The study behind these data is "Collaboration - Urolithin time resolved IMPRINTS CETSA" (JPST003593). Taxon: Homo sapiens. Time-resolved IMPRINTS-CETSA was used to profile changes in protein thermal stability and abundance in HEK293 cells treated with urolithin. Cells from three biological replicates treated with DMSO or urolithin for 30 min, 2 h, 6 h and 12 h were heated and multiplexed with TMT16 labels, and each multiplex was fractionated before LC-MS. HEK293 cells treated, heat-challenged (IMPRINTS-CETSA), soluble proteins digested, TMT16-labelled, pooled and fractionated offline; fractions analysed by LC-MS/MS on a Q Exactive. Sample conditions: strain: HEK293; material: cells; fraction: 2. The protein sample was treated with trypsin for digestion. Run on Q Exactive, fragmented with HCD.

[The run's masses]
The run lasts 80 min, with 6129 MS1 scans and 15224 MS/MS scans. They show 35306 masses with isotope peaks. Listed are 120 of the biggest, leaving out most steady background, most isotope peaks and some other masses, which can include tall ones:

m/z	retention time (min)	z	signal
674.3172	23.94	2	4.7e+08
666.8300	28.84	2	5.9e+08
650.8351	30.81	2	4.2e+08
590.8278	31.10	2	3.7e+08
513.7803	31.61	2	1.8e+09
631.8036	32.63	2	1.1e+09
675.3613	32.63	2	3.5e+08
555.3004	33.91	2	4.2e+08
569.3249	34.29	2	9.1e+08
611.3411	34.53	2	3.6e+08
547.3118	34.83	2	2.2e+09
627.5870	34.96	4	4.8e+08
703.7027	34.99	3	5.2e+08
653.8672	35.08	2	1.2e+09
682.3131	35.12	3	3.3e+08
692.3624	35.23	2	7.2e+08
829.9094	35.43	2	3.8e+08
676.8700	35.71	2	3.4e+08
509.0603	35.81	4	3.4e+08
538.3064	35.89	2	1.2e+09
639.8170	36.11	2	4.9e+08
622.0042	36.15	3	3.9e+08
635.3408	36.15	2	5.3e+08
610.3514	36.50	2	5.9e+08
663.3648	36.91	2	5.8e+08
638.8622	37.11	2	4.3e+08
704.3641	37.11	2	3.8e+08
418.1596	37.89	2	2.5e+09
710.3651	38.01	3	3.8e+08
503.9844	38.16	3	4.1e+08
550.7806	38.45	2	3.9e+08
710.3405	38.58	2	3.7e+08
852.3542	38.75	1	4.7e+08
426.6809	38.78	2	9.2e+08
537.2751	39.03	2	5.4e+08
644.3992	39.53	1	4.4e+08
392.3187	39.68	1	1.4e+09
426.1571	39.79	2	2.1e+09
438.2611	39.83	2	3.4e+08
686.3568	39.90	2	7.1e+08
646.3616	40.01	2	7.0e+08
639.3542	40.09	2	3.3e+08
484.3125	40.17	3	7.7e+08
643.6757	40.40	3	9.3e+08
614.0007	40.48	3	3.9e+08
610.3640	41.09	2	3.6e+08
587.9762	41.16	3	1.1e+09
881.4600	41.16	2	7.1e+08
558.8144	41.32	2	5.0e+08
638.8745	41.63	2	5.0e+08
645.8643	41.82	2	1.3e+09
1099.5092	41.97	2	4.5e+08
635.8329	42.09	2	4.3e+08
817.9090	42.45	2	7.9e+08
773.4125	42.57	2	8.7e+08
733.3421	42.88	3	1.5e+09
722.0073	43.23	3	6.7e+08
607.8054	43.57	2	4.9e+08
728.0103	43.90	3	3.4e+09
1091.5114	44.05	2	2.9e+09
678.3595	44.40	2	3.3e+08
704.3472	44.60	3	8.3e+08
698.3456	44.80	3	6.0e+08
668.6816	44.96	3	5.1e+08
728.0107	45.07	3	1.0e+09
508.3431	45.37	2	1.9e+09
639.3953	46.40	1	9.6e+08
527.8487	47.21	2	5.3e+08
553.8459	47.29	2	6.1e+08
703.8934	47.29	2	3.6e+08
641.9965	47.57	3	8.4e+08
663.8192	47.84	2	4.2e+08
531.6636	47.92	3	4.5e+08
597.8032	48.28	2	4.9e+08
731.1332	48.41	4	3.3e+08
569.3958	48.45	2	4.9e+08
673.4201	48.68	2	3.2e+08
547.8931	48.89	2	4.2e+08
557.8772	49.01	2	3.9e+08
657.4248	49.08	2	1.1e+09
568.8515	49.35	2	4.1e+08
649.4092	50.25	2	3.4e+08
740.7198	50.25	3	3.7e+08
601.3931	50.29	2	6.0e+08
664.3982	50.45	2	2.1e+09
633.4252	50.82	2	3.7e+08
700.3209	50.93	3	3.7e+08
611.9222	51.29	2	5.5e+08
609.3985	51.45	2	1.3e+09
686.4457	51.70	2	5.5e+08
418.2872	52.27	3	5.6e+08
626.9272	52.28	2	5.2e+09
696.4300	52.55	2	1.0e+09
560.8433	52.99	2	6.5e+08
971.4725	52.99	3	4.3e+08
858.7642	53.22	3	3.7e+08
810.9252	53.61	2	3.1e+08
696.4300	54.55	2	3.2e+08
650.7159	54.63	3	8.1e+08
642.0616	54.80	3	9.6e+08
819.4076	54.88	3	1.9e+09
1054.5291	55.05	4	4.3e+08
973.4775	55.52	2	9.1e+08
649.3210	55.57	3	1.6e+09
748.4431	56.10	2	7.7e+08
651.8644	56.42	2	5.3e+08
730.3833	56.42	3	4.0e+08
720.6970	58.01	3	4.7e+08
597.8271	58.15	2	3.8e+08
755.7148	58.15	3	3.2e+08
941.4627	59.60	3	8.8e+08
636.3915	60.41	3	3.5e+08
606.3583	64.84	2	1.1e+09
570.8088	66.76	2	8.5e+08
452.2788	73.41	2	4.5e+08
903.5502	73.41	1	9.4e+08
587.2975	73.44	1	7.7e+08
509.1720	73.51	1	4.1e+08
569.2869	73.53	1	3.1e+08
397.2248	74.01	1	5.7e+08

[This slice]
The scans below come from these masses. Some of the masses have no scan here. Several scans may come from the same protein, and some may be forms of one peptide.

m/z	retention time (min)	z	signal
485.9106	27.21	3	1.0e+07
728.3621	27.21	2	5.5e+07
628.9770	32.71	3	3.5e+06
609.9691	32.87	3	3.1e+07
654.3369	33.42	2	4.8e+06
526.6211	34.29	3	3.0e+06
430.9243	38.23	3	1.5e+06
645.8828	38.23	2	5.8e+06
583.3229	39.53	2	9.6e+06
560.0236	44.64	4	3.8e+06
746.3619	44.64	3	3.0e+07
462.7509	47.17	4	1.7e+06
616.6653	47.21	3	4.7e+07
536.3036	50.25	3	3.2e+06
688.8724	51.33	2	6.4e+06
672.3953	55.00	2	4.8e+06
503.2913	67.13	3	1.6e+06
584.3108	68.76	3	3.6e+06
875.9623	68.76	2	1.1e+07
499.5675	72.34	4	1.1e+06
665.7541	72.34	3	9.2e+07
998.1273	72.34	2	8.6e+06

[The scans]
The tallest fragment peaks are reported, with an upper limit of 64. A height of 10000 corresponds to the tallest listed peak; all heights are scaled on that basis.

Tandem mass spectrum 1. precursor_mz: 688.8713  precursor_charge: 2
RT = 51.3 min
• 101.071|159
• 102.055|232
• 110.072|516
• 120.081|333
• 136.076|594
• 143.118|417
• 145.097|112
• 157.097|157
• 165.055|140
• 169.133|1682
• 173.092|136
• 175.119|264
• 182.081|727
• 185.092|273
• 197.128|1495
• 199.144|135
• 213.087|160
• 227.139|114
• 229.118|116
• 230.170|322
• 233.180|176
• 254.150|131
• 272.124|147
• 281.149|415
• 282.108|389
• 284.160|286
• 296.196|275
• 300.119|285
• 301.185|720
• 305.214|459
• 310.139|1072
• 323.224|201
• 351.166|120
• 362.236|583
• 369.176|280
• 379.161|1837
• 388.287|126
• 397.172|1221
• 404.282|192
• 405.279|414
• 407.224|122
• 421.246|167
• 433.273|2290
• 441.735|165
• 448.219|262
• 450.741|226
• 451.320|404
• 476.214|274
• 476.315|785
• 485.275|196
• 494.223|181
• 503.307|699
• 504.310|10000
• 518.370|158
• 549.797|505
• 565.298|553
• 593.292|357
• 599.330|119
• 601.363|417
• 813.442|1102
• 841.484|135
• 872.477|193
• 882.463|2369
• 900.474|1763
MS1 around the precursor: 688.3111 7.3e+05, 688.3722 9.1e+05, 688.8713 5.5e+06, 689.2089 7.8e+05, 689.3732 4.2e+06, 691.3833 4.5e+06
Sequence: (tmtpro)-GAAPPDSPVVY
How sure: 0.99
Source protein: LIM and cysteine-rich domains protein 1 (LMCD1, Q9NZU5)
Fragment assignments:
• 101.071|159 = ?
• 102.055|232 = ?
• 110.072|516 = ?
• 120.081|333 = ?
• 136.076|594 = immonium Y
• 143.118|417 = ?
• 145.097|112 = ?
• 157.097|157 = int SP-CO
• 165.055|140 = ?
• 169.133|1682 = int PV-CO
• 173.092|136 = ?
• 175.119|264 = ?
• 182.081|727 = y1+
• 185.092|273 = int SP
• 197.128|1495 = int PV
• 199.144|135 = int VV
• 213.087|160 = int PD
• 227.139|114 = ?
• 229.118|116 = ?
• 230.170|322 = ?
• 233.180|176 = ?
• 254.150|131 = ?
• 272.124|147 = ?
• 281.149|415 = y2+
• 282.108|389 = int PDS-H2O
• 284.160|286 = int SPV
• 296.196|275 = int PVV
• 300.119|285 = int PDS
• 301.185|720 = ?
• 305.214|459 = whole tag
• 310.139|1072 = int PPD
• 323.224|201 = ?
• 351.166|120 = ?
• 362.236|583 = b1+
• 369.176|280 = ?
• 379.161|1837 = ?
• 388.287|126 = ?
• 397.172|1221 = int PPDS
• 404.282|192 = ?
• 405.279|414 = a2+
• 407.224|122 = ?
• 421.246|167 = ?
• 433.273|2290 = b2+
• 441.735|165 = ?
• 448.219|262 = ?
• 450.741|226 = ?
• 451.320|404 = ?
• 476.214|274 = ?
• 476.315|785 = a3+
• 485.275|196 = ?
• 494.223|181 = int PPDSP
• 503.307|699 = ?
• 504.310|10000 = b3+
• 518.370|158 = ?
• 549.797|505 = ?
• 565.298|553 = ?
• 593.292|357 = int PPDSPV
• 599.330|119 = ?
• 601.363|417 = b4+
• 813.442|1102 = b6+
• 841.484|135 = ?
• 872.477|193 = a7+
• 882.463|2369 = b7-H2O+
• 900.474|1763 = b7+

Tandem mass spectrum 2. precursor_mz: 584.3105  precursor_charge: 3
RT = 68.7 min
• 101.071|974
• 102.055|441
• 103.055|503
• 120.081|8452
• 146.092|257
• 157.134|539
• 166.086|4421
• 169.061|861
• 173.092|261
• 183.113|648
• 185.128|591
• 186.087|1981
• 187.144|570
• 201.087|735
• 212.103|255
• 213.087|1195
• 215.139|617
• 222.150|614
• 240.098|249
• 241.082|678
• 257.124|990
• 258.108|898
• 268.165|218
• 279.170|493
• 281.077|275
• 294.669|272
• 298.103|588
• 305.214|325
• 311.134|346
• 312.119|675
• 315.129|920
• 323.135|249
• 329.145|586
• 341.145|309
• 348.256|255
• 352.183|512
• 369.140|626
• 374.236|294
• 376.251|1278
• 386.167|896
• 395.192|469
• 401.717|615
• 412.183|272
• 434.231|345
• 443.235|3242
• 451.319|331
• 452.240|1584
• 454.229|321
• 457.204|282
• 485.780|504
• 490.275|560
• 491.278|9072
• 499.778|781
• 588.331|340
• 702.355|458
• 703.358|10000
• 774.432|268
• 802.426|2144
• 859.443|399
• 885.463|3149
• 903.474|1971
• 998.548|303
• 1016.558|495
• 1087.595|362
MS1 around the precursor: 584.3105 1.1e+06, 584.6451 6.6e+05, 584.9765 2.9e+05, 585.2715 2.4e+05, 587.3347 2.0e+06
Sequence: (tmtpro)-ADPDVTLAGQEAIF
How sure: 0.99
Source protein: DNA polymerase epsilon subunit 4 (POLE4, Q9NR33)
Fragment assignments:
• 101.071|974 = immonium Q
• 102.055|441 = immonium E
• 103.055|503 = ?
• 120.081|8452 = immonium F
• 146.092|257 = ?
• 157.134|539 = int LA-CO
• 166.086|4421 = y1+
• 169.061|861 = ?
• 173.092|261 = int EA-CO
• 183.113|648 = ?
• 185.128|591 = int LA
• 186.087|1981 = int GQ
• 187.144|570 = int TL-CO
• 201.087|735 = int EA
• 212.103|255 = ?
• 213.087|1195 = int DP
• 215.139|617 = int TL
• 222.150|614 = ?
• 240.098|249 = int QE-H2O
• 241.082|678 = ?
• 257.124|990 = int AGQ
• 258.108|898 = int QE
• 268.165|218 = ?
• 279.170|493 = y2+
• 281.077|275 = ?
• 294.669|272 = ?
• 298.103|588 = ?
• 305.214|325 = whole tag
• 311.134|346 = int QEA-H2O
• 312.119|675 = ?
• 315.129|920 = int GQE
• 323.135|249 = ?
• 329.145|586 = int QEA
• 341.145|309 = ?
• 348.256|255 = a1+
• 352.183|512 = ?
• 369.140|626 = ?
• 374.236|294 = ?
• 376.251|1278 = b1+
• 386.167|896 = int AGQE
• 395.192|469 = ?
• 401.717|615 = ?
• 412.183|272 = ?
• 434.231|345 = ?
• 443.235|3242 = ?
• 451.319|331 = ?
• 452.240|1584 = ?
• 454.229|321 = ?
• 457.204|282 = ?
• 485.780|504 = ?
• 490.275|560 = ?
• 491.278|9072 = b2+
• 499.778|781 = ?
• 588.331|340 = b3+
• 702.355|458 = ?
• 703.358|10000 = b4+
• 774.432|268 = a5+
• 802.426|2144 = b5+
• 859.443|399 = ?
• 885.463|3149 = b6-H2O+
• 903.474|1971 = b6+
• 998.548|303 = b7-H2O+
• 1016.558|495 = b7+
• 1087.595|362 = b8+

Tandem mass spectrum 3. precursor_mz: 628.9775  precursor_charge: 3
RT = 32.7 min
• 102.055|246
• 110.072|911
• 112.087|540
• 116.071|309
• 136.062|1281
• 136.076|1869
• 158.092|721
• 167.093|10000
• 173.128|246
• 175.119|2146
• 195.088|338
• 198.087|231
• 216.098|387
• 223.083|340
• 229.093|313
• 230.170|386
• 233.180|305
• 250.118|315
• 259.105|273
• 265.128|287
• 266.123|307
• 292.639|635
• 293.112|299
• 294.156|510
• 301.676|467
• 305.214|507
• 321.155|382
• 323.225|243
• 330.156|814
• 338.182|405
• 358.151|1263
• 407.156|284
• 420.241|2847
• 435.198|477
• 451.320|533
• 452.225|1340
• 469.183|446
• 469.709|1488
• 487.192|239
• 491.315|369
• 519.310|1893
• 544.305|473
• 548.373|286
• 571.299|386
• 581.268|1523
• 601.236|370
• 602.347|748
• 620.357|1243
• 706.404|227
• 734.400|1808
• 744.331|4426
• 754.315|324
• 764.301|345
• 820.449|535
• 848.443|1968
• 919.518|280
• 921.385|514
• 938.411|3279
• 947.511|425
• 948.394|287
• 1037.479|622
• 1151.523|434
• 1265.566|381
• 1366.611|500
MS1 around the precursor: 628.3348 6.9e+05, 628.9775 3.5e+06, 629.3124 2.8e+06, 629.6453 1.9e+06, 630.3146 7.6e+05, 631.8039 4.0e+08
Sequence: (tmtpro)-DVTNNVH(cam)YENYR
How sure: 0.90
Source protein: Septin-7 (SEPTIN7, Q16181)
Fragment assignments:
• 102.055|246 = immonium E
• 110.072|911 = immonium H
• 112.087|540 = immonium R-NH3
• 116.071|309 = ?
• 136.062|1281 = ?
• 136.076|1869 = immonium Y
• 158.092|721 = y1-NH3+
• 167.093|10000 = ?
• 173.128|246 = ?
• 175.119|2146 = y1+
• 195.088|338 = ?
• 198.087|231 = int TN-H2O
• 216.098|387 = int TN
• 223.083|340 = ?
• 229.093|313 = int NN
• 230.170|386 = ?
• 233.180|305 = ?
• 250.118|315 = ?
• 259.105|273 = ?
• 265.128|287 = ?
• 266.123|307 = ?
• 292.639|635 = ?
• 293.112|299 = int YE
• 294.156|510 = int VH(cam)
• 301.676|467 = ?
• 305.214|507 = whole tag
• 321.155|382 = y2-NH3+
• 323.225|243 = ?
• 330.156|814 = int H(cam)Y-CO
• 338.182|405 = y2+
• 358.151|1263 = int H(cam)Y
• 407.156|284 = int YEN
• 420.241|2847 = b1+
• 435.198|477 = y3-NH3+
• 451.320|533 = ?
• 452.225|1340 = y3+
• 469.183|446 = int H(cam)YE-H2O
• 469.709|1488 = y6++
• 487.192|239 = int H(cam)YE
• 491.315|369 = a2+
• 519.310|1893 = b2+
• 544.305|473 = ?
• 548.373|286 = ?
• 571.299|386 = b7++
• 581.268|1523 = y4+
• 601.236|370 = int H(cam)YEN
• 602.347|748 = b3-H2O+
• 620.357|1243 = b3+
• 706.404|227 = a4+
• 734.400|1808 = b4+
• 744.331|4426 = y5+
• 754.315|324 = ?
• 764.301|345 = ?
• 820.449|535 = a5+
• 848.443|1968 = b5+
• 919.518|280 = a6+
• 921.385|514 = y6-NH3+
• 938.411|3279 = y6+
• 947.511|425 = b6+
• 948.394|287 = ?
• 1037.479|622 = y7+
• 1151.523|434 = y8+
• 1265.566|381 = y9+
• 1366.611|500 = y10+

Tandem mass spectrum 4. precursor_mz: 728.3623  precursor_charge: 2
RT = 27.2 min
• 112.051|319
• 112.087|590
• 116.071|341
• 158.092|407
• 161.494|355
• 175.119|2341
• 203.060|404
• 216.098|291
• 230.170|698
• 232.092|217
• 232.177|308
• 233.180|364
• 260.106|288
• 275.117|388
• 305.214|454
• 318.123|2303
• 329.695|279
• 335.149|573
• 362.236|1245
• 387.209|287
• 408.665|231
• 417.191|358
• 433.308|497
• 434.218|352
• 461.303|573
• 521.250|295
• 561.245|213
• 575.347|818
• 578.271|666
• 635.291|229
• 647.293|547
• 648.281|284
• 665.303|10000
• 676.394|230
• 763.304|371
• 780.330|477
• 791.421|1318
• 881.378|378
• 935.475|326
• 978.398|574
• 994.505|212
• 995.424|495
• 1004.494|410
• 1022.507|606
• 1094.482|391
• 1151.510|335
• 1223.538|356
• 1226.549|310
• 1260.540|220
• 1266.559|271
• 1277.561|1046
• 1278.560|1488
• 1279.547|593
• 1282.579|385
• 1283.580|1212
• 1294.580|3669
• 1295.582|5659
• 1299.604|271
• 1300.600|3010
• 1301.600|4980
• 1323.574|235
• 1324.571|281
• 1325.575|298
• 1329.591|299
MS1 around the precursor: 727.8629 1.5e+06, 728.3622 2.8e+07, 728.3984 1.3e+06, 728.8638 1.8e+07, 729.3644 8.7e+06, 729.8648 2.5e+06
Sequence: (tmtpro)-GVNTDSGSVC(cam)R
How sure: 0.99
Source protein: Xaa-Pro dipeptidase (PEPD, P12955)
Fragment assignments:
• 112.051|319 = ?
• 112.087|590 = immonium R-NH3
• 116.071|341 = ?
• 158.092|407 = y1-NH3+
• 161.494|355 = ?
• 175.119|2341 = y1+
• 203.060|404 = ?
• 216.098|291 = int NT
• 230.170|698 = ?
• 232.092|217 = int SGS
• 232.177|308 = ?
• 233.180|364 = ?
• 260.106|288 = int VC(cam)
• 275.117|388 = ?
• 305.214|454 = whole tag
• 318.123|2303 = y2-NH3+
• 329.695|279 = ?
• 335.149|573 = y2+
• 362.236|1245 = b1+
• 387.209|287 = ?
• 408.665|231 = ?
• 417.191|358 = y3-NH3+
• 433.308|497 = a2+
• 434.218|352 = y3+
• 461.303|573 = b2+
• 521.250|295 = y4+
• 561.245|213 = y5-NH3+
• 575.347|818 = b3+
• 578.271|666 = y5+
• 635.291|229 = ?
• 647.293|547 = y6-H2O+
• 648.281|284 = y6-NH3+
• 665.303|10000 = y6+
• 676.394|230 = b4+
• 763.304|371 = y7-NH3+
• 780.330|477 = y7+
• 791.421|1318 = b5+
• 881.378|378 = y8+
• 935.475|326 = b7+
• 978.398|574 = y9-NH3+
• 994.505|212 = a8+
• 995.424|495 = y9+
• 1004.494|410 = b8-H2O+
• 1022.507|606 = b8+
• 1094.482|391 = y10+
• 1151.510|335 = ?
• 1223.538|356 = ?
• 1226.549|310 = ?
• 1260.540|220 = ?
• 1266.559|271 = ?
• 1277.561|1046 = ?
• 1278.560|1488 = ?
• 1279.547|593 = ?
• 1282.579|385 = ?
• 1283.580|1212 = ?
• 1294.580|3669 = ?
• 1295.582|5659 = ?
• 1299.604|271 = ?
• 1300.600|3010 = ?
• 1301.600|4980 = ?
• 1323.574|235 = ?
• 1324.571|281 = ?
• 1325.575|298 = ?
• 1329.591|299 = ?

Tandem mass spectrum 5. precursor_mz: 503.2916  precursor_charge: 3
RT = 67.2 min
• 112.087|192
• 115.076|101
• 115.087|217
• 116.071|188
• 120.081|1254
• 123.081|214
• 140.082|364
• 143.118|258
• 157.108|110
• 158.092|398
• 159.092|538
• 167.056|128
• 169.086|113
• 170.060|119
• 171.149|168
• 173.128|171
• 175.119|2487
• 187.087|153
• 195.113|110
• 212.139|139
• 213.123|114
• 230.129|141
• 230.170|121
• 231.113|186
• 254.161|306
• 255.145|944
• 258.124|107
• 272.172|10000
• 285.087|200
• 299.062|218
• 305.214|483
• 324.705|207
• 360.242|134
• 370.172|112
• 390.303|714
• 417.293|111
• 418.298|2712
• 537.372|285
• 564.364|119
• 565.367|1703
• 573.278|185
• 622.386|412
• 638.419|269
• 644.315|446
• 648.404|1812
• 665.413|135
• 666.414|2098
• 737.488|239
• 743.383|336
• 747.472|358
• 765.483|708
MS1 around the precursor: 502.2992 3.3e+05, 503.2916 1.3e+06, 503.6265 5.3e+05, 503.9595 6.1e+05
Sequence: (tmtpro)-LFTVVAWDPR
How sure: 0.99
Source protein: Serine hydrolase BPHL (BPHL, Q86WA6)
Fragment assignments:
• 112.087|192 = immonium R-NH3
• 115.076|101 = ?
• 115.087|217 = ?
• 116.071|188 = ?
• 120.081|1254 = immonium F
• 123.081|214 = ?
• 140.082|364 = ?
• 143.118|258 = ?
• 157.108|110 = y1-H2O+
• 158.092|398 = y1-NH3+
• 159.092|538 = immonium W
• 167.056|128 = ?
• 169.086|113 = ?
• 170.060|119 = ?
• 171.149|168 = ?
• 173.128|171 = ?
• 175.119|2487 = y1+
• 187.087|153 = ?
• 195.113|110 = ?
• 212.139|139 = ?
• 213.123|114 = ?
• 230.129|141 = int AW-CO
• 230.170|121 = ?
• 231.113|186 = ?
• 254.161|306 = y2-H2O+
• 255.145|944 = y2-NH3+
• 258.124|107 = int AW
• 272.172|10000 = y2+
• 285.087|200 = ?
• 299.062|218 = ?
• 305.214|483 = whole tag
• 324.705|207 = ?
• 360.242|134 = ?
• 370.172|112 = y3-NH3+
• 390.303|714 = a1+
• 417.293|111 = ?
• 418.298|2712 = b1+
• 537.372|285 = a2+
• 564.364|119 = ?
• 565.367|1703 = b2+
• 573.278|185 = y4+
• 622.386|412 = ?
• 638.419|269 = a3+
• 644.315|446 = y5+
• 648.404|1812 = b3-H2O+
• 665.413|135 = ?
• 666.414|2098 = b3+
• 737.488|239 = a4+
• 743.383|336 = y6+
• 747.472|358 = b4-H2O+
• 765.483|708 = b4+

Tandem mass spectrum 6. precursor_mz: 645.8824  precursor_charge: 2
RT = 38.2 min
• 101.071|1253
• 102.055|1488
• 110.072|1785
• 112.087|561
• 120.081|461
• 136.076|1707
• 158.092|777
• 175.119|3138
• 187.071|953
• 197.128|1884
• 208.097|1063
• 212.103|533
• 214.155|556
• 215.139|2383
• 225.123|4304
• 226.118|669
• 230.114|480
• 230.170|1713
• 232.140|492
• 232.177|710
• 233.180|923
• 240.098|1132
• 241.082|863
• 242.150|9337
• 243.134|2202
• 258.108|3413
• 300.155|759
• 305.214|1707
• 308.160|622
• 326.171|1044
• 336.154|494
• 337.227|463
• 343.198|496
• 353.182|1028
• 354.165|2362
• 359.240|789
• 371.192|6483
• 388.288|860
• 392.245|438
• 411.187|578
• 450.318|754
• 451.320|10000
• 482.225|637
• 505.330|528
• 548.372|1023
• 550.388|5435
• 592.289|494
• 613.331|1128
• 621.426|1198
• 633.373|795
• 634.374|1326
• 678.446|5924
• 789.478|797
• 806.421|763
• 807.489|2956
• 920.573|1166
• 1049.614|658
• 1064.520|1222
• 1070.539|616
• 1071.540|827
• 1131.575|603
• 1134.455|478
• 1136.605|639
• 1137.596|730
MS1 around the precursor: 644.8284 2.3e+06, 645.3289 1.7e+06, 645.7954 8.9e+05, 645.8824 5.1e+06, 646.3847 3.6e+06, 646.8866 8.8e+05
Sequence: LQELEGAVK(tmtpro)
How sure: 0.99
Source protein: Myosin-10 (MYH10, P35580)
Fragment assignments:
• 101.071|1253 = immonium Q
• 102.055|1488 = immonium E
• 110.072|1785 = ?
• 112.087|561 = ?
• 120.081|461 = ?
• 136.076|1707 = ?
• 158.092|777 = ?
• 175.119|3138 = ?
• 187.071|953 = int EG
• 197.128|1884 = ?
• 208.097|1063 = ?
• 212.103|533 = ?
• 214.155|556 = a2+
• 215.139|2383 = int EL-CO
• 225.123|4304 = b2-NH3+
• 226.118|669 = ?
• 230.114|480 = int QE-CO
• 230.170|1713 = ?
• 232.140|492 = ?
• 232.177|710 = ?
• 233.180|923 = ?
• 240.098|1132 = int QE-H2O
• 241.082|863 = ?
• 242.150|9337 = b2+
• 243.134|2202 = int EL
• 258.108|3413 = int QE
• 300.155|759 = int LEG
• 305.214|1707 = whole tag
• 308.160|622 = ?
• 326.171|1044 = ?
• 336.154|494 = ?
• 337.227|463 = ?
• 343.198|496 = a3+
• 353.182|1028 = b3-H2O+
• 354.165|2362 = b3-NH3+
• 359.240|789 = ?
• 371.192|6483 = b3+
• 388.288|860 = ?
• 392.245|438 = ?
• 411.187|578 = ?
• 450.318|754 = ?
• 451.320|10000 = y1+
• 482.225|637 = ?
• 505.330|528 = ?
• 548.372|1023 = ?
• 550.388|5435 = y2+
• 592.289|494 = ?
• 613.331|1128 = ?
• 621.426|1198 = y3+
• 633.373|795 = ?
• 634.374|1326 = ?
• 678.446|5924 = y4+
• 789.478|797 = y5-H2O+
• 806.421|763 = ?
• 807.489|2956 = y5+
• 920.573|1166 = y6+
• 1049.614|658 = y7+
• 1064.520|1222 = ?
• 1070.539|616 = ?
• 1071.540|827 = ?
• 1131.575|603 = ?
• 1134.455|478 = ?
• 1136.605|639 = ?
• 1137.596|730 = ?

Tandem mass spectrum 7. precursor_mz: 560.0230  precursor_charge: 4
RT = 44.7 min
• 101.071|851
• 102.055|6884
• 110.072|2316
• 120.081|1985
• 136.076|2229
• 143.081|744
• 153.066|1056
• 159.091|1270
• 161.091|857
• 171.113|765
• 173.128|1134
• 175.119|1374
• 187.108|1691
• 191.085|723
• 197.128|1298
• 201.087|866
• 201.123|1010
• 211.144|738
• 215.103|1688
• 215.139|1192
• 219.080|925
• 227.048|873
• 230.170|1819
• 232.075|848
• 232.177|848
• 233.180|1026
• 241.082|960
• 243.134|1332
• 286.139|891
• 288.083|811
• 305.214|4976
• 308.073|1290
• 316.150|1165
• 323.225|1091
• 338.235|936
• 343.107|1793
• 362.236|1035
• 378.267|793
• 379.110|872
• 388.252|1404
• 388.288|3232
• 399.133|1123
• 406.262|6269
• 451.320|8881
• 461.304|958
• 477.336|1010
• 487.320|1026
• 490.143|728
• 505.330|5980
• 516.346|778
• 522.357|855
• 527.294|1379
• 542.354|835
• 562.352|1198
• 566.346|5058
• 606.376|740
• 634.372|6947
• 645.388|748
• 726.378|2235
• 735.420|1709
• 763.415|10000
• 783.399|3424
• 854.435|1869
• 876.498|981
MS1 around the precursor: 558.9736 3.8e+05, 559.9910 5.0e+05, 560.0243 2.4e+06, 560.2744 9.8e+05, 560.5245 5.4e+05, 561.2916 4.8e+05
Sequence: (tmtpro)-TVEEIEAC(cam)M(ox)AGC(cam)DK(tmtpro)
How sure: 0.99
Source protein: Xaa-Pro dipeptidase (PEPD, P12955)
Fragment assignments:
• 101.071|851 = ?
• 102.055|6884 = immonium E
• 110.072|2316 = ?
• 120.081|1985 = ?
• 136.076|2229 = ?
• 143.081|744 = ?
• 153.066|1056 = ?
• 159.091|1270 = ?
• 161.091|857 = ?
• 171.113|765 = ?
• 173.128|1134 = ?
• 175.119|1374 = ?
• 187.108|1691 = ?
• 191.085|723 = int M(ox)A-CO
• 197.128|1298 = ?
• 201.087|866 = int EA
• 201.123|1010 = ?
• 211.144|738 = ?
• 215.103|1688 = ?
• 215.139|1192 = int EI-CO
• 219.080|925 = int M(ox)A
• 227.048|873 = ?
• 230.170|1819 = ?
• 232.075|848 = int AC(cam)
• 232.177|848 = ?
• 233.180|1026 = ?
• 241.082|960 = ?
• 243.134|1332 = int EI
• 286.139|891 = ?
• 288.083|811 = ?
• 305.214|4976 = whole tag
• 308.073|1290 = int C(cam)M(ox)
• 316.150|1165 = ?
• 323.225|1091 = ?
• 338.235|936 = ?
• 343.107|1793 = ?
• 362.236|1035 = ?
• 378.267|793 = a1+
• 379.110|872 = int AC(cam)M(ox)
• 388.252|1404 = ?
• 388.288|3232 = ?
• 399.133|1123 = ?
• 406.262|6269 = b1+
• 451.320|8881 = y1+
• 461.304|958 = ?
• 477.336|1010 = a2+
• 487.320|1026 = b2-H2O+
• 490.143|728 = ?
• 505.330|5980 = b2+
• 516.346|778 = ?
• 522.357|855 = ?
• 527.294|1379 = ?
• 542.354|835 = ?
• 562.352|1198 = ?
• 566.346|5058 = y2+
• 606.376|740 = a3+
• 634.372|6947 = b3+
• 645.388|748 = ?
• 726.378|2235 = y3+
• 735.420|1709 = a4+
• 763.415|10000 = b4+
• 783.399|3424 = y4+
• 854.435|1869 = y5+
• 876.498|981 = b5+

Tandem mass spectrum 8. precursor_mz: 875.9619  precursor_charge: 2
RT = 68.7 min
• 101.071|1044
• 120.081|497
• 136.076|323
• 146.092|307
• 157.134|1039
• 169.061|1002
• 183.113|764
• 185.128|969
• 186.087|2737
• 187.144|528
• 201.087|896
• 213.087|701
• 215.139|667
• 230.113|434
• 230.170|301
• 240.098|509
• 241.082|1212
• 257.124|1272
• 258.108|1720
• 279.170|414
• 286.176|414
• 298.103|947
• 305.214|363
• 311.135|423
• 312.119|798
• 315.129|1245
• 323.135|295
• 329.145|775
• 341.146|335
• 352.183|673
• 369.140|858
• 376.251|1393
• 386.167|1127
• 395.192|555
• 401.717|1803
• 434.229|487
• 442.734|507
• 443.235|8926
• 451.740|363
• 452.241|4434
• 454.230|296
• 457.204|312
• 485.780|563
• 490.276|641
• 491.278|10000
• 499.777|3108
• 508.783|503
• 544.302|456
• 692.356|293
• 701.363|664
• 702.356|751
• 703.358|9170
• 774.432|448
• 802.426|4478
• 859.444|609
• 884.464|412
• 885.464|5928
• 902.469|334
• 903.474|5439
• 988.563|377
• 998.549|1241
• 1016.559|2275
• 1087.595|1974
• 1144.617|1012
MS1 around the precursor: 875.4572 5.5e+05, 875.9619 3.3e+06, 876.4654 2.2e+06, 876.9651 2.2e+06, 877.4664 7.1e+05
Same neutral mass as scan 2, in a different charge state and at about the same time. Recurring here: that scan's b1+, b2+, b4+, b5+, b6+, b7+, b8+ and y2+.
Sequence: (tmtpro)-ADPDVTLAGQEAIF
How sure: 0.99
Source protein: DNA polymerase epsilon subunit 4 (POLE4, Q9NR33)
Fragment assignments:
• 101.071|1044 = immonium Q
• 120.081|497 = immonium F
• 136.076|323 = ?
• 146.092|307 = ?
• 157.134|1039 = int LA-CO
• 169.061|1002 = ?
• 183.113|764 = ?
• 185.128|969 = int LA
• 186.087|2737 = int GQ
• 187.144|528 = int TL-CO
• 201.087|896 = int EA
• 213.087|701 = int DP
• 215.139|667 = int TL
• 230.113|434 = int QE-CO
• 230.170|301 = ?
• 240.098|509 = int QE-H2O
• 241.082|1212 = ?
• 257.124|1272 = int AGQ
• 258.108|1720 = int QE
• 279.170|414 = y2+
• 286.176|414 = int TLA
• 298.103|947 = ?
• 305.214|363 = whole tag
• 311.135|423 = int QEA-H2O
• 312.119|798 = ?
• 315.129|1245 = int GQE
• 323.135|295 = ?
• 329.145|775 = int QEA
• 341.146|335 = ?
• 352.183|673 = ?
• 369.140|858 = ?
• 376.251|1393 = b1+
• 386.167|1127 = int AGQE
• 395.192|555 = ?
• 401.717|1803 = ?
• 434.229|487 = ?
• 442.734|507 = ?
• 443.235|8926 = ?
• 451.740|363 = ?
• 452.241|4434 = ?
• 454.230|296 = ?
• 457.204|312 = ?
• 485.780|563 = ?
• 490.276|641 = ?
• 491.278|10000 = b2+
• 499.777|3108 = ?
• 508.783|503 = ?
• 544.302|456 = ?
• 692.356|293 = ?
• 701.363|664 = ?
• 702.356|751 = ?
• 703.358|9170 = b4+
• 774.432|448 = a5+
• 802.426|4478 = b5+
• 859.444|609 = ?
• 884.464|412 = ?
• 885.464|5928 = b6-H2O+
• 902.469|334 = ?
• 903.474|5439 = b6+
• 988.563|377 = a7+
• 998.549|1241 = b7-H2O+
• 1016.559|2275 = b7+
• 1087.595|1974 = b8+
• 1144.617|1012 = b9+

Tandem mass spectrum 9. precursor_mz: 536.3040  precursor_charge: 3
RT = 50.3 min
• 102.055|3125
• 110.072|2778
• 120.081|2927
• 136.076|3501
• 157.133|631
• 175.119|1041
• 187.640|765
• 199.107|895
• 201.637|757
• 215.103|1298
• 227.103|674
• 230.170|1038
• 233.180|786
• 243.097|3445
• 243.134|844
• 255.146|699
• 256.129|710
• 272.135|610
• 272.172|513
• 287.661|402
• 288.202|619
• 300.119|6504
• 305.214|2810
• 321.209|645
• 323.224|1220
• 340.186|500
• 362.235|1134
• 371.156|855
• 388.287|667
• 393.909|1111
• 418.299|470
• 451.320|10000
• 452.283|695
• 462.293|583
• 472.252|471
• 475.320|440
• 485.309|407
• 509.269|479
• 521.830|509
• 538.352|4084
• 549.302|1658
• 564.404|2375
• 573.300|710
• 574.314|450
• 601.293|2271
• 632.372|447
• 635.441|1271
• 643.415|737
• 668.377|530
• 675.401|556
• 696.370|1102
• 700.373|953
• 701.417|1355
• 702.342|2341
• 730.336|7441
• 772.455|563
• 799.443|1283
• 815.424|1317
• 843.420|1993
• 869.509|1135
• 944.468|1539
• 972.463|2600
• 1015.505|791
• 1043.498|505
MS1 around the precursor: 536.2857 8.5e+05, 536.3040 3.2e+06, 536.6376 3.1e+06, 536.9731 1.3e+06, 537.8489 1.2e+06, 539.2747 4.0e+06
Sequence: RDLSEELEALK(tmtpro)
How sure: 0.99
Source protein: Myosin-10 (MYH10, P35580)
Fragment assignments:
• 102.055|3125 = immonium E
• 110.072|2778 = ?
• 120.081|2927 = ?
• 136.076|3501 = ?
• 157.133|631 = ?
• 175.119|1041 = ?
• 187.640|765 = ?
• 199.107|895 = ?
• 201.637|757 = ?
• 215.103|1298 = ?
• 227.103|674 = ?
• 230.170|1038 = ?
• 233.180|786 = ?
• 243.097|3445 = ?
• 243.134|844 = ?
• 255.146|699 = ?
• 256.129|710 = ?
• 272.135|610 = b2+
• 272.172|513 = ?
• 287.661|402 = ?
• 288.202|619 = ?
• 300.119|6504 = ?
• 305.214|2810 = whole tag
• 321.209|645 = ?
• 323.224|1220 = ?
• 340.186|500 = ?
• 362.235|1134 = ?
• 371.156|855 = ?
• 388.287|667 = ?
• 393.909|1111 = ?
• 418.299|470 = ?
• 451.320|10000 = y1+
• 452.283|695 = ?
• 462.293|583 = ?
• 472.252|471 = b4+
• 475.320|440 = ?
• 485.309|407 = ?
• 509.269|479 = ?
• 521.830|509 = ?
• 538.352|4084 = ?
• 549.302|1658 = ?
• 564.404|2375 = y2+
• 573.300|710 = a5+
• 574.314|450 = ?
• 601.293|2271 = b5+
• 632.372|447 = ?
• 635.441|1271 = y3+
• 643.415|737 = ?
• 668.377|530 = ?
• 675.401|556 = ?
• 696.370|1102 = ?
• 700.373|953 = ?
• 701.417|1355 = ?
• 702.342|2341 = a6+
• 730.336|7441 = b6+
• 772.455|563 = ?
• 799.443|1283 = ?
• 815.424|1317 = a7+
• 843.420|1993 = b7+
• 869.509|1135 = ?
• 944.468|1539 = a8+
• 972.463|2600 = b8+
• 1015.505|791 = a9+
• 1043.498|505 = b9+

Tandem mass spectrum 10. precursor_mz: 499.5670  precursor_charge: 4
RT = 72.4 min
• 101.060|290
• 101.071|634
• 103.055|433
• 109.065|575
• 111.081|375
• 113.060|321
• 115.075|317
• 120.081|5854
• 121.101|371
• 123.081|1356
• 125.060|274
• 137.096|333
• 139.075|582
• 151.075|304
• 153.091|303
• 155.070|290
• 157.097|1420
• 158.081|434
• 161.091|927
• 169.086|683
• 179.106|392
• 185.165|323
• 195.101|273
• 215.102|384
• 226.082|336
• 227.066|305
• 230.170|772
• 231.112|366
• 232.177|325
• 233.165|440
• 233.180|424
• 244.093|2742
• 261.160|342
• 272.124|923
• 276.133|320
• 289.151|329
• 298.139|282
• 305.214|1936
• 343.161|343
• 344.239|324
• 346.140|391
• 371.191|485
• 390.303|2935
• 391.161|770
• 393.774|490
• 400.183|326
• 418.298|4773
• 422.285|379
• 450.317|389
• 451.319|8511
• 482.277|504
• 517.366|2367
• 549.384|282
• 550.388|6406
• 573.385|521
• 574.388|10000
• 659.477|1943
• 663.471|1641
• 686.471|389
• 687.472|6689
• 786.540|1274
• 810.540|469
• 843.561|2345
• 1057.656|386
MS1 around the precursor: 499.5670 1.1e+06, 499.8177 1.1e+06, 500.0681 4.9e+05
Sequence: (tmtpro)-IVGLVGVDQFLVK(tmtpro)
How sure: 0.99
Source protein: Elongation factor 2 (EEF2, P13639)
Fragment assignments:
• 101.060|290 = ?
• 101.071|634 = immonium Q
• 103.055|433 = ?
• 109.065|575 = ?
• 111.081|375 = ?
• 113.060|321 = ?
• 115.075|317 = ?
• 120.081|5854 = immonium F
• 121.101|371 = ?
• 123.081|1356 = ?
• 125.060|274 = ?
• 137.096|333 = ?
• 139.075|582 = ?
• 151.075|304 = ?
• 153.091|303 = ?
• 155.070|290 = ?
• 157.097|1420 = int VG
• 158.081|434 = ?
• 161.091|927 = ?
• 169.086|683 = ?
• 179.106|392 = ?
• 185.165|323 = ?
• 195.101|273 = ?
• 215.102|384 = int VD
• 226.082|336 = ?
• 227.066|305 = ?
• 230.170|772 = ?
• 231.112|366 = ?
• 232.177|325 = ?
• 233.165|440 = int FL-CO
• 233.180|424 = ?
• 244.093|2742 = int DQ
• 261.160|342 = int FL
• 272.124|923 = int GVD
• 276.133|320 = int QF
• 289.151|329 = ?
• 298.139|282 = ?
• 305.214|1936 = whole tag
• 343.161|343 = int VDQ
• 344.239|324 = ?
• 346.140|391 = ?
• 371.191|485 = int VGVD
• 390.303|2935 = a1+
• 391.161|770 = int DQF
• 393.774|490 = ?
• 400.183|326 = int GVDQ
• 418.298|4773 = b1+
• 422.285|379 = ?
• 450.317|389 = ?
• 451.319|8511 = y1+
• 482.277|504 = ?
• 517.366|2367 = b2+
• 549.384|282 = ?
• 550.388|6406 = y2+
• 573.385|521 = ?
• 574.388|10000 = b3+
• 659.477|1943 = a4+
• 663.471|1641 = y3+
• 686.471|389 = ?
• 687.472|6689 = b4+
• 786.540|1274 = b5+
• 810.540|469 = y4+
• 843.561|2345 = b6+
• 1057.656|386 = b8+

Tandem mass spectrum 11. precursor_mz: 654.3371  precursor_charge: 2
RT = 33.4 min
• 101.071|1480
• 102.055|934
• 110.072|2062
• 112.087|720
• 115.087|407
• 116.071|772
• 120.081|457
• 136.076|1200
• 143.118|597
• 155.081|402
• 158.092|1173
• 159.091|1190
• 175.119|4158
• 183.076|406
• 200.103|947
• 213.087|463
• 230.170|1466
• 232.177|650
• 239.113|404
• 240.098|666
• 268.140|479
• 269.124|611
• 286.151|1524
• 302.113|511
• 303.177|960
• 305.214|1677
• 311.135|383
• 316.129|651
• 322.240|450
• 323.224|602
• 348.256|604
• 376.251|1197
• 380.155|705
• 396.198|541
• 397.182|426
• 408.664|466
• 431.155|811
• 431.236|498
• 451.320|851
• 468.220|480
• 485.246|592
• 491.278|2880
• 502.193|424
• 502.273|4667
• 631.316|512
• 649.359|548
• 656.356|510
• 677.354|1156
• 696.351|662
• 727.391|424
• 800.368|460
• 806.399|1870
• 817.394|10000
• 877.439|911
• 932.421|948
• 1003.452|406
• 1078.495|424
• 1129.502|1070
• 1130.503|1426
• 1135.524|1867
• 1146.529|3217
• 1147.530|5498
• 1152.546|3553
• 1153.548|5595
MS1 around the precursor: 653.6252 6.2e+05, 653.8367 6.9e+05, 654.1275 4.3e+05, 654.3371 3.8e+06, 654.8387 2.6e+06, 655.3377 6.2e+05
Sequence: (tmtpro)-AN(deam)WEAQQR
How sure: 0.99
Source protein: Septin-7 (SEPTIN7, Q16181)
Fragment assignments:
• 101.071|1480 = immonium Q
• 102.055|934 = immonium E
• 110.072|2062 = ?
• 112.087|720 = immonium R-NH3
• 115.087|407 = ?
• 116.071|772 = ?
• 120.081|457 = ?
• 136.076|1200 = ?
• 143.118|597 = ?
• 155.081|402 = ?
• 158.092|1173 = y1-NH3+
• 159.091|1190 = immonium W
• 175.119|4158 = y1+
• 183.076|406 = ?
• 200.103|947 = int AQ
• 213.087|463 = ?
• 230.170|1466 = ?
• 232.177|650 = ?
• 239.113|404 = ?
• 240.098|666 = ?
• 268.140|479 = ?
• 269.124|611 = ?
• 286.151|1524 = y2-NH3+
• 302.113|511 = int N(deam)W
• 303.177|960 = y2+
• 305.214|1677 = whole tag
• 311.135|383 = ?
• 316.129|651 = int WE
• 322.240|450 = ?
• 323.224|602 = ?
• 348.256|604 = a1+
• 376.251|1197 = b1+
• 380.155|705 = ?
• 396.198|541 = ?
• 397.182|426 = ?
• 408.664|466 = ?
• 431.155|811 = int N(deam)WE
• 431.236|498 = y3+
• 451.320|851 = ?
• 468.220|480 = ?
• 485.246|592 = y4-NH3+
• 491.278|2880 = b2+
• 502.193|424 = int N(deam)WEA
• 502.273|4667 = y4+
• 631.316|512 = y5+
• 649.359|548 = a3+
• 656.356|510 = ?
• 677.354|1156 = b3+
• 696.351|662 = ?
• 727.391|424 = ?
• 800.368|460 = y6-NH3+
• 806.399|1870 = b4+
• 817.394|10000 = y6+
• 877.439|911 = b5+
• 932.421|948 = y7+
• 1003.452|406 = ?
• 1078.495|424 = ?
• 1129.502|1070 = ?
• 1130.503|1426 = ?
• 1135.524|1867 = ?
• 1146.529|3217 = ?
• 1147.530|5498 = ?
• 1152.546|3553 = ?
• 1153.548|5595 = ?

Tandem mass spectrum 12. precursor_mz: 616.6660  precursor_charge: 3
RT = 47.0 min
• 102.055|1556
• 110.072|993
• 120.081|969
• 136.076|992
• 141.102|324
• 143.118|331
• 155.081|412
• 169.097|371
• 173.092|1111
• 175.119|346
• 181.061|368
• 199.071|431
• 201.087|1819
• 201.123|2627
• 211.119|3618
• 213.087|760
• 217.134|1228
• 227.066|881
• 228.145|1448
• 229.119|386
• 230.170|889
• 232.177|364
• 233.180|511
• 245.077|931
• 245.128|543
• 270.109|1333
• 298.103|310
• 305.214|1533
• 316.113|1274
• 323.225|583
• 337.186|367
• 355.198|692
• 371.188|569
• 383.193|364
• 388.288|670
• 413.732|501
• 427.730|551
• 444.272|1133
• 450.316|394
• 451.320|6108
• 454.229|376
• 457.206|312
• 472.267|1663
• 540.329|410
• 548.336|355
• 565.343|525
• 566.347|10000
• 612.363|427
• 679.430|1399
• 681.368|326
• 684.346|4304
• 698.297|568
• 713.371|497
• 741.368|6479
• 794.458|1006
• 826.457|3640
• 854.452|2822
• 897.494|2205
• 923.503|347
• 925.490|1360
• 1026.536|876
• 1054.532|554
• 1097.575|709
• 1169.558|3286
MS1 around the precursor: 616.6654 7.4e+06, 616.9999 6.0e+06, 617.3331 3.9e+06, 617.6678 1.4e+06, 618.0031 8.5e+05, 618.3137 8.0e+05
Sequence: ARPFPDGLAEDIDK(tmtpro)
How sure: 0.99
Source protein: Elongation factor 2 (EEF2, P13639)
Fragment assignments:
• 102.055|1556 = immonium E
• 110.072|993 = ?
• 120.081|969 = immonium F
• 136.076|992 = ?
• 141.102|324 = ?
• 143.118|331 = ?
• 155.081|412 = ?
• 169.097|371 = ?
• 173.092|1111 = int AE-CO
• 175.119|346 = ?
• 181.061|368 = ?
• 199.071|431 = ?
• 201.087|1819 = int AE
• 201.123|2627 = int DI-CO
• 211.119|3618 = b2-NH3+
• 213.087|760 = int PD
• 217.134|1228 = int PF-CO
• 227.066|881 = int ED-H2O
• 228.145|1448 = b2+
• 229.119|386 = int DI
• 230.170|889 = ?
• 232.177|364 = ?
• 233.180|511 = ?
• 245.077|931 = int ED
• 245.128|543 = int PF
• 270.109|1333 = int PDG
• 298.103|310 = int AED-H2O
• 305.214|1533 = whole tag
• 316.113|1274 = int AED
• 323.225|583 = ?
• 337.186|367 = ?
• 355.198|692 = ?
• 371.188|569 = b7++
• 383.193|364 = int PDGL
• 388.288|670 = ?
• 413.732|501 = ?
• 427.730|551 = b8++
• 444.272|1133 = a4+
• 450.316|394 = ?
• 451.320|6108 = y1+
• 454.229|376 = int PDGLA
• 457.206|312 = int PFPD
• 472.267|1663 = b4+
• 540.329|410 = ?
• 548.336|355 = y2-H2O+
• 565.343|525 = ?
• 566.347|10000 = y2+
• 612.363|427 = ?
• 679.430|1399 = y3+
• 681.368|326 = ?
• 684.346|4304 = b6+
• 698.297|568 = ?
• 713.371|497 = a7+
• 741.368|6479 = b7+
• 794.458|1006 = y4+
• 826.457|3640 = a8+
• 854.452|2822 = b8+
• 897.494|2205 = a9+
• 923.503|347 = y5+
• 925.490|1360 = b9+
• 1026.536|876 = a10+
• 1054.532|554 = b10+
• 1097.575|709 = ?
• 1169.558|3286 = b11+

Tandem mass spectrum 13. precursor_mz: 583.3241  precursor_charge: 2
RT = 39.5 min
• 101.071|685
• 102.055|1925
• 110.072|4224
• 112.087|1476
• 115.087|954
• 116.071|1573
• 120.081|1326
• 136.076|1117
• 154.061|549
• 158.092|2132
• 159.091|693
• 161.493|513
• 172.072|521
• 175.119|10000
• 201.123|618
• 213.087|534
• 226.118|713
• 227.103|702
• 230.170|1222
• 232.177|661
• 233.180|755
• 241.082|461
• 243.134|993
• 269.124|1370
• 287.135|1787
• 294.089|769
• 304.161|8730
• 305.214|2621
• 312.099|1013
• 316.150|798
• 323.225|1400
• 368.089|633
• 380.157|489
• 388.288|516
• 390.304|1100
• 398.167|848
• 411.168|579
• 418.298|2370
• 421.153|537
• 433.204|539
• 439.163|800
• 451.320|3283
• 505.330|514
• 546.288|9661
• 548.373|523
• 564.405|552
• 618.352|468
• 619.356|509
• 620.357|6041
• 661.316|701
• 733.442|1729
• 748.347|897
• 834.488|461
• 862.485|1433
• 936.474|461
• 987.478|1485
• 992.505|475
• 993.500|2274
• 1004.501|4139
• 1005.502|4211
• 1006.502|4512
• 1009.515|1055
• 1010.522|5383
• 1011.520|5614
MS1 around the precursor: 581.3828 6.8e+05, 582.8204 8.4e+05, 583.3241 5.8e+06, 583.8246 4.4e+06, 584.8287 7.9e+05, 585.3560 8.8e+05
Sequence: (tmtpro)-ISDLEER
How sure: 0.98
Source protein: Myosin-10 (MYH10, P35580) (or a close relative)
Fragment assignments:
• 101.071|685 = ?
• 102.055|1925 = immonium E
• 110.072|4224 = ?
• 112.087|1476 = immonium R-NH3
• 115.087|954 = ?
• 116.071|1573 = ?
• 120.081|1326 = ?
• 136.076|1117 = ?
• 154.061|549 = ?
• 158.092|2132 = y1-NH3+
• 159.091|693 = ?
• 161.493|513 = ?
• 172.072|521 = ?
• 175.119|10000 = y1+
• 201.123|618 = ?
• 213.087|534 = ?
• 226.118|713 = ?
• 227.103|702 = ?
• 230.170|1222 = ?
• 232.177|661 = ?
• 233.180|755 = ?
• 241.082|461 = ?
• 243.134|993 = int LE
• 269.124|1370 = ?
• 287.135|1787 = y2-NH3+
• 294.089|769 = ?
• 304.161|8730 = y2+
• 305.214|2621 = whole tag
• 312.099|1013 = ?
• 316.150|798 = int SDL
• 323.225|1400 = ?
• 368.089|633 = ?
• 380.157|489 = ?
• 388.288|516 = ?
• 390.304|1100 = a1+
• 398.167|848 = ?
• 411.168|579 = ?
• 418.298|2370 = b1+
• 421.153|537 = ?
• 433.204|539 = y3+
• 439.163|800 = ?
• 451.320|3283 = ?
• 505.330|514 = b2+
• 546.288|9661 = y4+
• 548.373|523 = ?
• 564.405|552 = ?
• 618.352|468 = ?
• 619.356|509 = ?
• 620.357|6041 = b3+
• 661.316|701 = y5+
• 733.442|1729 = b4+
• 748.347|897 = y6+
• 834.488|461 = a5+
• 862.485|1433 = b5+
• 936.474|461 = ?
• 987.478|1485 = ?
• 992.505|475 = ?
• 993.500|2274 = ?
• 1004.501|4139 = ?
• 1005.502|4211 = ?
• 1006.502|4512 = ?
• 1009.515|1055 = ?
• 1010.522|5383 = ?
• 1011.520|5614 = ?

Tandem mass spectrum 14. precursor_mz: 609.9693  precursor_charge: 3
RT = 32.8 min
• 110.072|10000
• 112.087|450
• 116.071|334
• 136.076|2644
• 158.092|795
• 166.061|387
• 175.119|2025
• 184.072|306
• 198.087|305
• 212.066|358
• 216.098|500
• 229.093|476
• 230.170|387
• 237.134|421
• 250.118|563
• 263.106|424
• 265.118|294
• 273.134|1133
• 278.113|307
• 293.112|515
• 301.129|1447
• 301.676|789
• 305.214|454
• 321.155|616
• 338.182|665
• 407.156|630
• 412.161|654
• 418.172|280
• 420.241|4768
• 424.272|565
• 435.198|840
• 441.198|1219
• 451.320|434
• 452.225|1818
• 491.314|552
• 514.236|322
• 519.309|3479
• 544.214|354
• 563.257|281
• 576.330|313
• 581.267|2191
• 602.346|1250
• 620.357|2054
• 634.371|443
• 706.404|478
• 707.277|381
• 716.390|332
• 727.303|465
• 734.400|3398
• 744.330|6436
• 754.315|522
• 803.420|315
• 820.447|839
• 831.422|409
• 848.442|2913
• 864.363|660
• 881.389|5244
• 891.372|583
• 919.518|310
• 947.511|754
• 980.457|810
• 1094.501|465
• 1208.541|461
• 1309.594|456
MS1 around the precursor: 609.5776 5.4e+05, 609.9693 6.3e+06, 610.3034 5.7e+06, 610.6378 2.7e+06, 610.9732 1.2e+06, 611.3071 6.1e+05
Relative to scan 3, the neutral mass is about 57.02 Da lighter. Shared peaks include that scan's b4+, b5+, b6+, y1+, y2+, y3+, y4+ and y5+. Moved by the same mass, divided by the ion's charge: scan 3's y6+ to 881.389, y6++ to 441.198, y7+ to 980.457, y8+ to 1094.501, y9+ to 1208.541.
Sequence: (tmtpro)-DVTNNVHYENYR
How sure: 0.99
Source protein: Septin-7 (SEPTIN7, Q16181)
Fragment assignments:
• 110.072|10000 = immonium H
• 112.087|450 = immonium R-NH3
• 116.071|334 = ?
• 136.076|2644 = immonium Y
• 158.092|795 = y1-NH3+
• 166.061|387 = ?
• 175.119|2025 = y1+
• 184.072|306 = ?
• 198.087|305 = int TN-H2O
• 212.066|358 = ?
• 216.098|500 = int TN
• 229.093|476 = int NN
• 230.170|387 = ?
• 237.134|421 = int VH
• 250.118|563 = int NY-CO
• 263.106|424 = ?
• 265.118|294 = int YE-CO
• 273.134|1133 = int HY-CO
• 278.113|307 = int NY
• 293.112|515 = int YE
• 301.129|1447 = int HY
• 301.676|789 = ?
• 305.214|454 = whole tag
• 321.155|616 = y2-NH3+
• 338.182|665 = y2+
• 407.156|630 = int YEN
• 412.161|654 = ?
• 418.172|280 = ?
• 420.241|4768 = b1+
• 424.272|565 = ?
• 435.198|840 = y3-NH3+
• 441.198|1219 = y6++
• 451.320|434 = ?
• 452.225|1818 = y3+
• 491.314|552 = a2+
• 514.236|322 = ?
• 519.309|3479 = b2+
• 544.214|354 = int HYEN
• 563.257|281 = y4-H2O+
• 576.330|313 = ?
• 581.267|2191 = y4+
• 602.346|1250 = b3-H2O+
• 620.357|2054 = b3+
• 634.371|443 = ?
• 706.404|478 = a4+
• 707.277|381 = ?
• 716.390|332 = b4-H2O+
• 727.303|465 = y5-NH3+
• 734.400|3398 = b4+
• 744.330|6436 = y5+
• 754.315|522 = ?
• 803.420|315 = ?
• 820.447|839 = a5+
• 831.422|409 = b5-NH3+
• 848.442|2913 = b5+
• 864.363|660 = y6-NH3+
• 881.389|5244 = y6+
• 891.372|583 = ?
• 919.518|310 = a6+
• 947.511|754 = b6+
• 980.457|810 = y7+
• 1094.501|465 = y8+
• 1208.541|461 = y9+
• 1309.594|456 = y10+

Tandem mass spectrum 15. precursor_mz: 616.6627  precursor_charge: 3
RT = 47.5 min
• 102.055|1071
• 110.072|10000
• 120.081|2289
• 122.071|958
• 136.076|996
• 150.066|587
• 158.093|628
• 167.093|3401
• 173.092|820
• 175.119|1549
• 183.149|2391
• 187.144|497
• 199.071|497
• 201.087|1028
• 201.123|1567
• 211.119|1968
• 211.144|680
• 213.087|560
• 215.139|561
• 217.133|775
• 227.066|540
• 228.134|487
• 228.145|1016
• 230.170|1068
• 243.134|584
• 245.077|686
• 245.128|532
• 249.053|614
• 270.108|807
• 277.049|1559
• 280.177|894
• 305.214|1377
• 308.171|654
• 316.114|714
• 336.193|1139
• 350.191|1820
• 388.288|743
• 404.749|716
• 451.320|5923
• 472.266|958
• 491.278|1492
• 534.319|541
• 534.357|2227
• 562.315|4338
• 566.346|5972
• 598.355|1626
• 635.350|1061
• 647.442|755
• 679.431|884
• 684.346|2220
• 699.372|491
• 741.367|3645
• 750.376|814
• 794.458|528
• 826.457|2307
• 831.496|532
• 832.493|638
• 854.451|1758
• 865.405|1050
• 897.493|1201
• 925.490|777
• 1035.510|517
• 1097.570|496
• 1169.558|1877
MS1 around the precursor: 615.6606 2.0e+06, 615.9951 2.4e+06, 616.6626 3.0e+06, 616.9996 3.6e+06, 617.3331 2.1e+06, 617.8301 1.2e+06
The same precursor as scan 12. The peaks in common include that scan's b7+, b8+, b9+, b11+, y1+, y2+, y3+ and y4+.
Sequence: ARPFPDGLAEDIDK(tmtpro)
How sure: 0.99
Source protein: Elongation factor 2 (EEF2, P13639)
Fragment assignments:
• 102.055|1071 = immonium E
• 110.072|10000 = ?
• 120.081|2289 = immonium F
• 122.071|958 = ?
• 136.076|996 = ?
• 150.066|587 = ?
• 158.093|628 = ?
• 167.093|3401 = ?
• 173.092|820 = ?
• 175.119|1549 = ?
• 183.149|2391 = ?
• 187.144|497 = ?
• 199.071|497 = ?
• 201.087|1028 = ?
• 201.123|1567 = ?
• 211.119|1968 = b2-NH3+
• 211.144|680 = ?
• 213.087|560 = ?
• 215.139|561 = ?
• 217.133|775 = ?
• 227.066|540 = ?
• 228.134|487 = ?
• 228.145|1016 = b2+
• 230.170|1068 = ?
• 243.134|584 = ?
• 245.077|686 = ?
• 245.128|532 = ?
• 249.053|614 = ?
• 270.108|807 = int PDG
• 277.049|1559 = ?
• 280.177|894 = ?
• 305.214|1377 = whole tag
• 308.171|654 = b3-NH3+
• 316.114|714 = int AED
• 336.193|1139 = ?
• 350.191|1820 = ?
• 388.288|743 = ?
• 404.749|716 = ?
• 451.320|5923 = y1+
• 472.266|958 = b4+
• 491.278|1492 = ?
• 534.319|541 = ?
• 534.357|2227 = ?
• 562.315|4338 = ?
• 566.346|5972 = y2+
• 598.355|1626 = ?
• 635.350|1061 = ?
• 647.442|755 = ?
• 679.431|884 = y3+
• 684.346|2220 = b6+
• 699.372|491 = ?
• 741.367|3645 = b7+
• 750.376|814 = ?
• 794.458|528 = y4+
• 826.457|2307 = a8+
• 831.496|532 = ?
• 832.493|638 = ?
• 854.451|1758 = b8+
• 865.405|1050 = ?
• 897.493|1201 = a9+
• 925.490|777 = b9+
• 1035.510|517 = ?
• 1097.570|496 = ?
• 1169.558|1877 = b11+

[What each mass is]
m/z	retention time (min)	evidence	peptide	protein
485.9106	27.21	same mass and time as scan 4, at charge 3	(tmtpro)-GVNTDSGSVC(cam)R	PEPD
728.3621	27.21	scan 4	(tmtpro)-GVNTDSGSVC(cam)R	PEPD
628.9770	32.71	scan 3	(tmtpro)-DVTNNVH(cam)YENYR	SEPTIN7
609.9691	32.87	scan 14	(tmtpro)-DVTNNVHYENYR	SEPTIN7
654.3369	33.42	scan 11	(tmtpro)-AN(deam)WEAQQR	SEPTIN7
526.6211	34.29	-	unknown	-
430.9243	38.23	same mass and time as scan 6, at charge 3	LQELEGAVK(tmtpro)	MYH10
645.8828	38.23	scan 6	LQELEGAVK(tmtpro)	MYH10
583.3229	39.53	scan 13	(tmtpro)-ISDLEER	MYH10 (or a close relative)
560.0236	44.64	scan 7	(tmtpro)-TVEEIEAC(cam)M(ox)AGC(cam)DK(tmtpro)	PEPD
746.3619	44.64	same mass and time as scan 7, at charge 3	(tmtpro)-TVEEIEAC(cam)M(ox)AGC(cam)DK(tmtpro)	PEPD
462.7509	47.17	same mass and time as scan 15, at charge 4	ARPFPDGLAEDIDK(tmtpro)	EEF2
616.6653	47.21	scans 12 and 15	ARPFPDGLAEDIDK(tmtpro)	EEF2
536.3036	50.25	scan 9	RDLSEELEALK(tmtpro)	MYH10
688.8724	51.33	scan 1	(tmtpro)-GAAPPDSPVVY	LMCD1
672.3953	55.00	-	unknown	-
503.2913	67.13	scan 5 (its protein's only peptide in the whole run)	(tmtpro)-LFTVVAWDPR	BPHL (rests on one peptide)
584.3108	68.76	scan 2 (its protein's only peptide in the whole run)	(tmtpro)-ADPDVTLAGQEAIF	POLE4 (rests on one peptide)
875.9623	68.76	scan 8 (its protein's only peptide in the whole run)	(tmtpro)-ADPDVTLAGQEAIF	POLE4 (rests on one peptide)
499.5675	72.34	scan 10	(tmtpro)-IVGLVGVDQFLVK(tmtpro)	EEF2
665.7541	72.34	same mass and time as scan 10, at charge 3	(tmtpro)-IVGLVGVDQFLVK(tmtpro)	EEF2
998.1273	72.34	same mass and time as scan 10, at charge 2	(tmtpro)-IVGLVGVDQFLVK(tmtpro)	EEF2

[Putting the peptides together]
- Scans 3, 11 and 14: 2 peptides of Septin-7 (SEPTIN7, Q16181). These scans cover residues 299-310 and 409-416 of its 437 residues.
- Scans 4 and 7: 2 peptides of Xaa-Pro dipeptidase (PEPD, P12955). These scans cover residues 149-159 and 471-484 of its 493 residues.
- Scans 6, 9 and 13: 3 peptides of Myosin-10 (MYH10, P35580). These scans cover residues 1036-1042, 1142-1152 and 1801-1809 of its 1976 residues. 1 of the peptides could also come from a close relative.
- Scans 10, 12 and 15: 2 peptides of Elongation factor 2 (EEF2, P13639). These scans cover residues 469-481 and 606-619 of its 858 residues.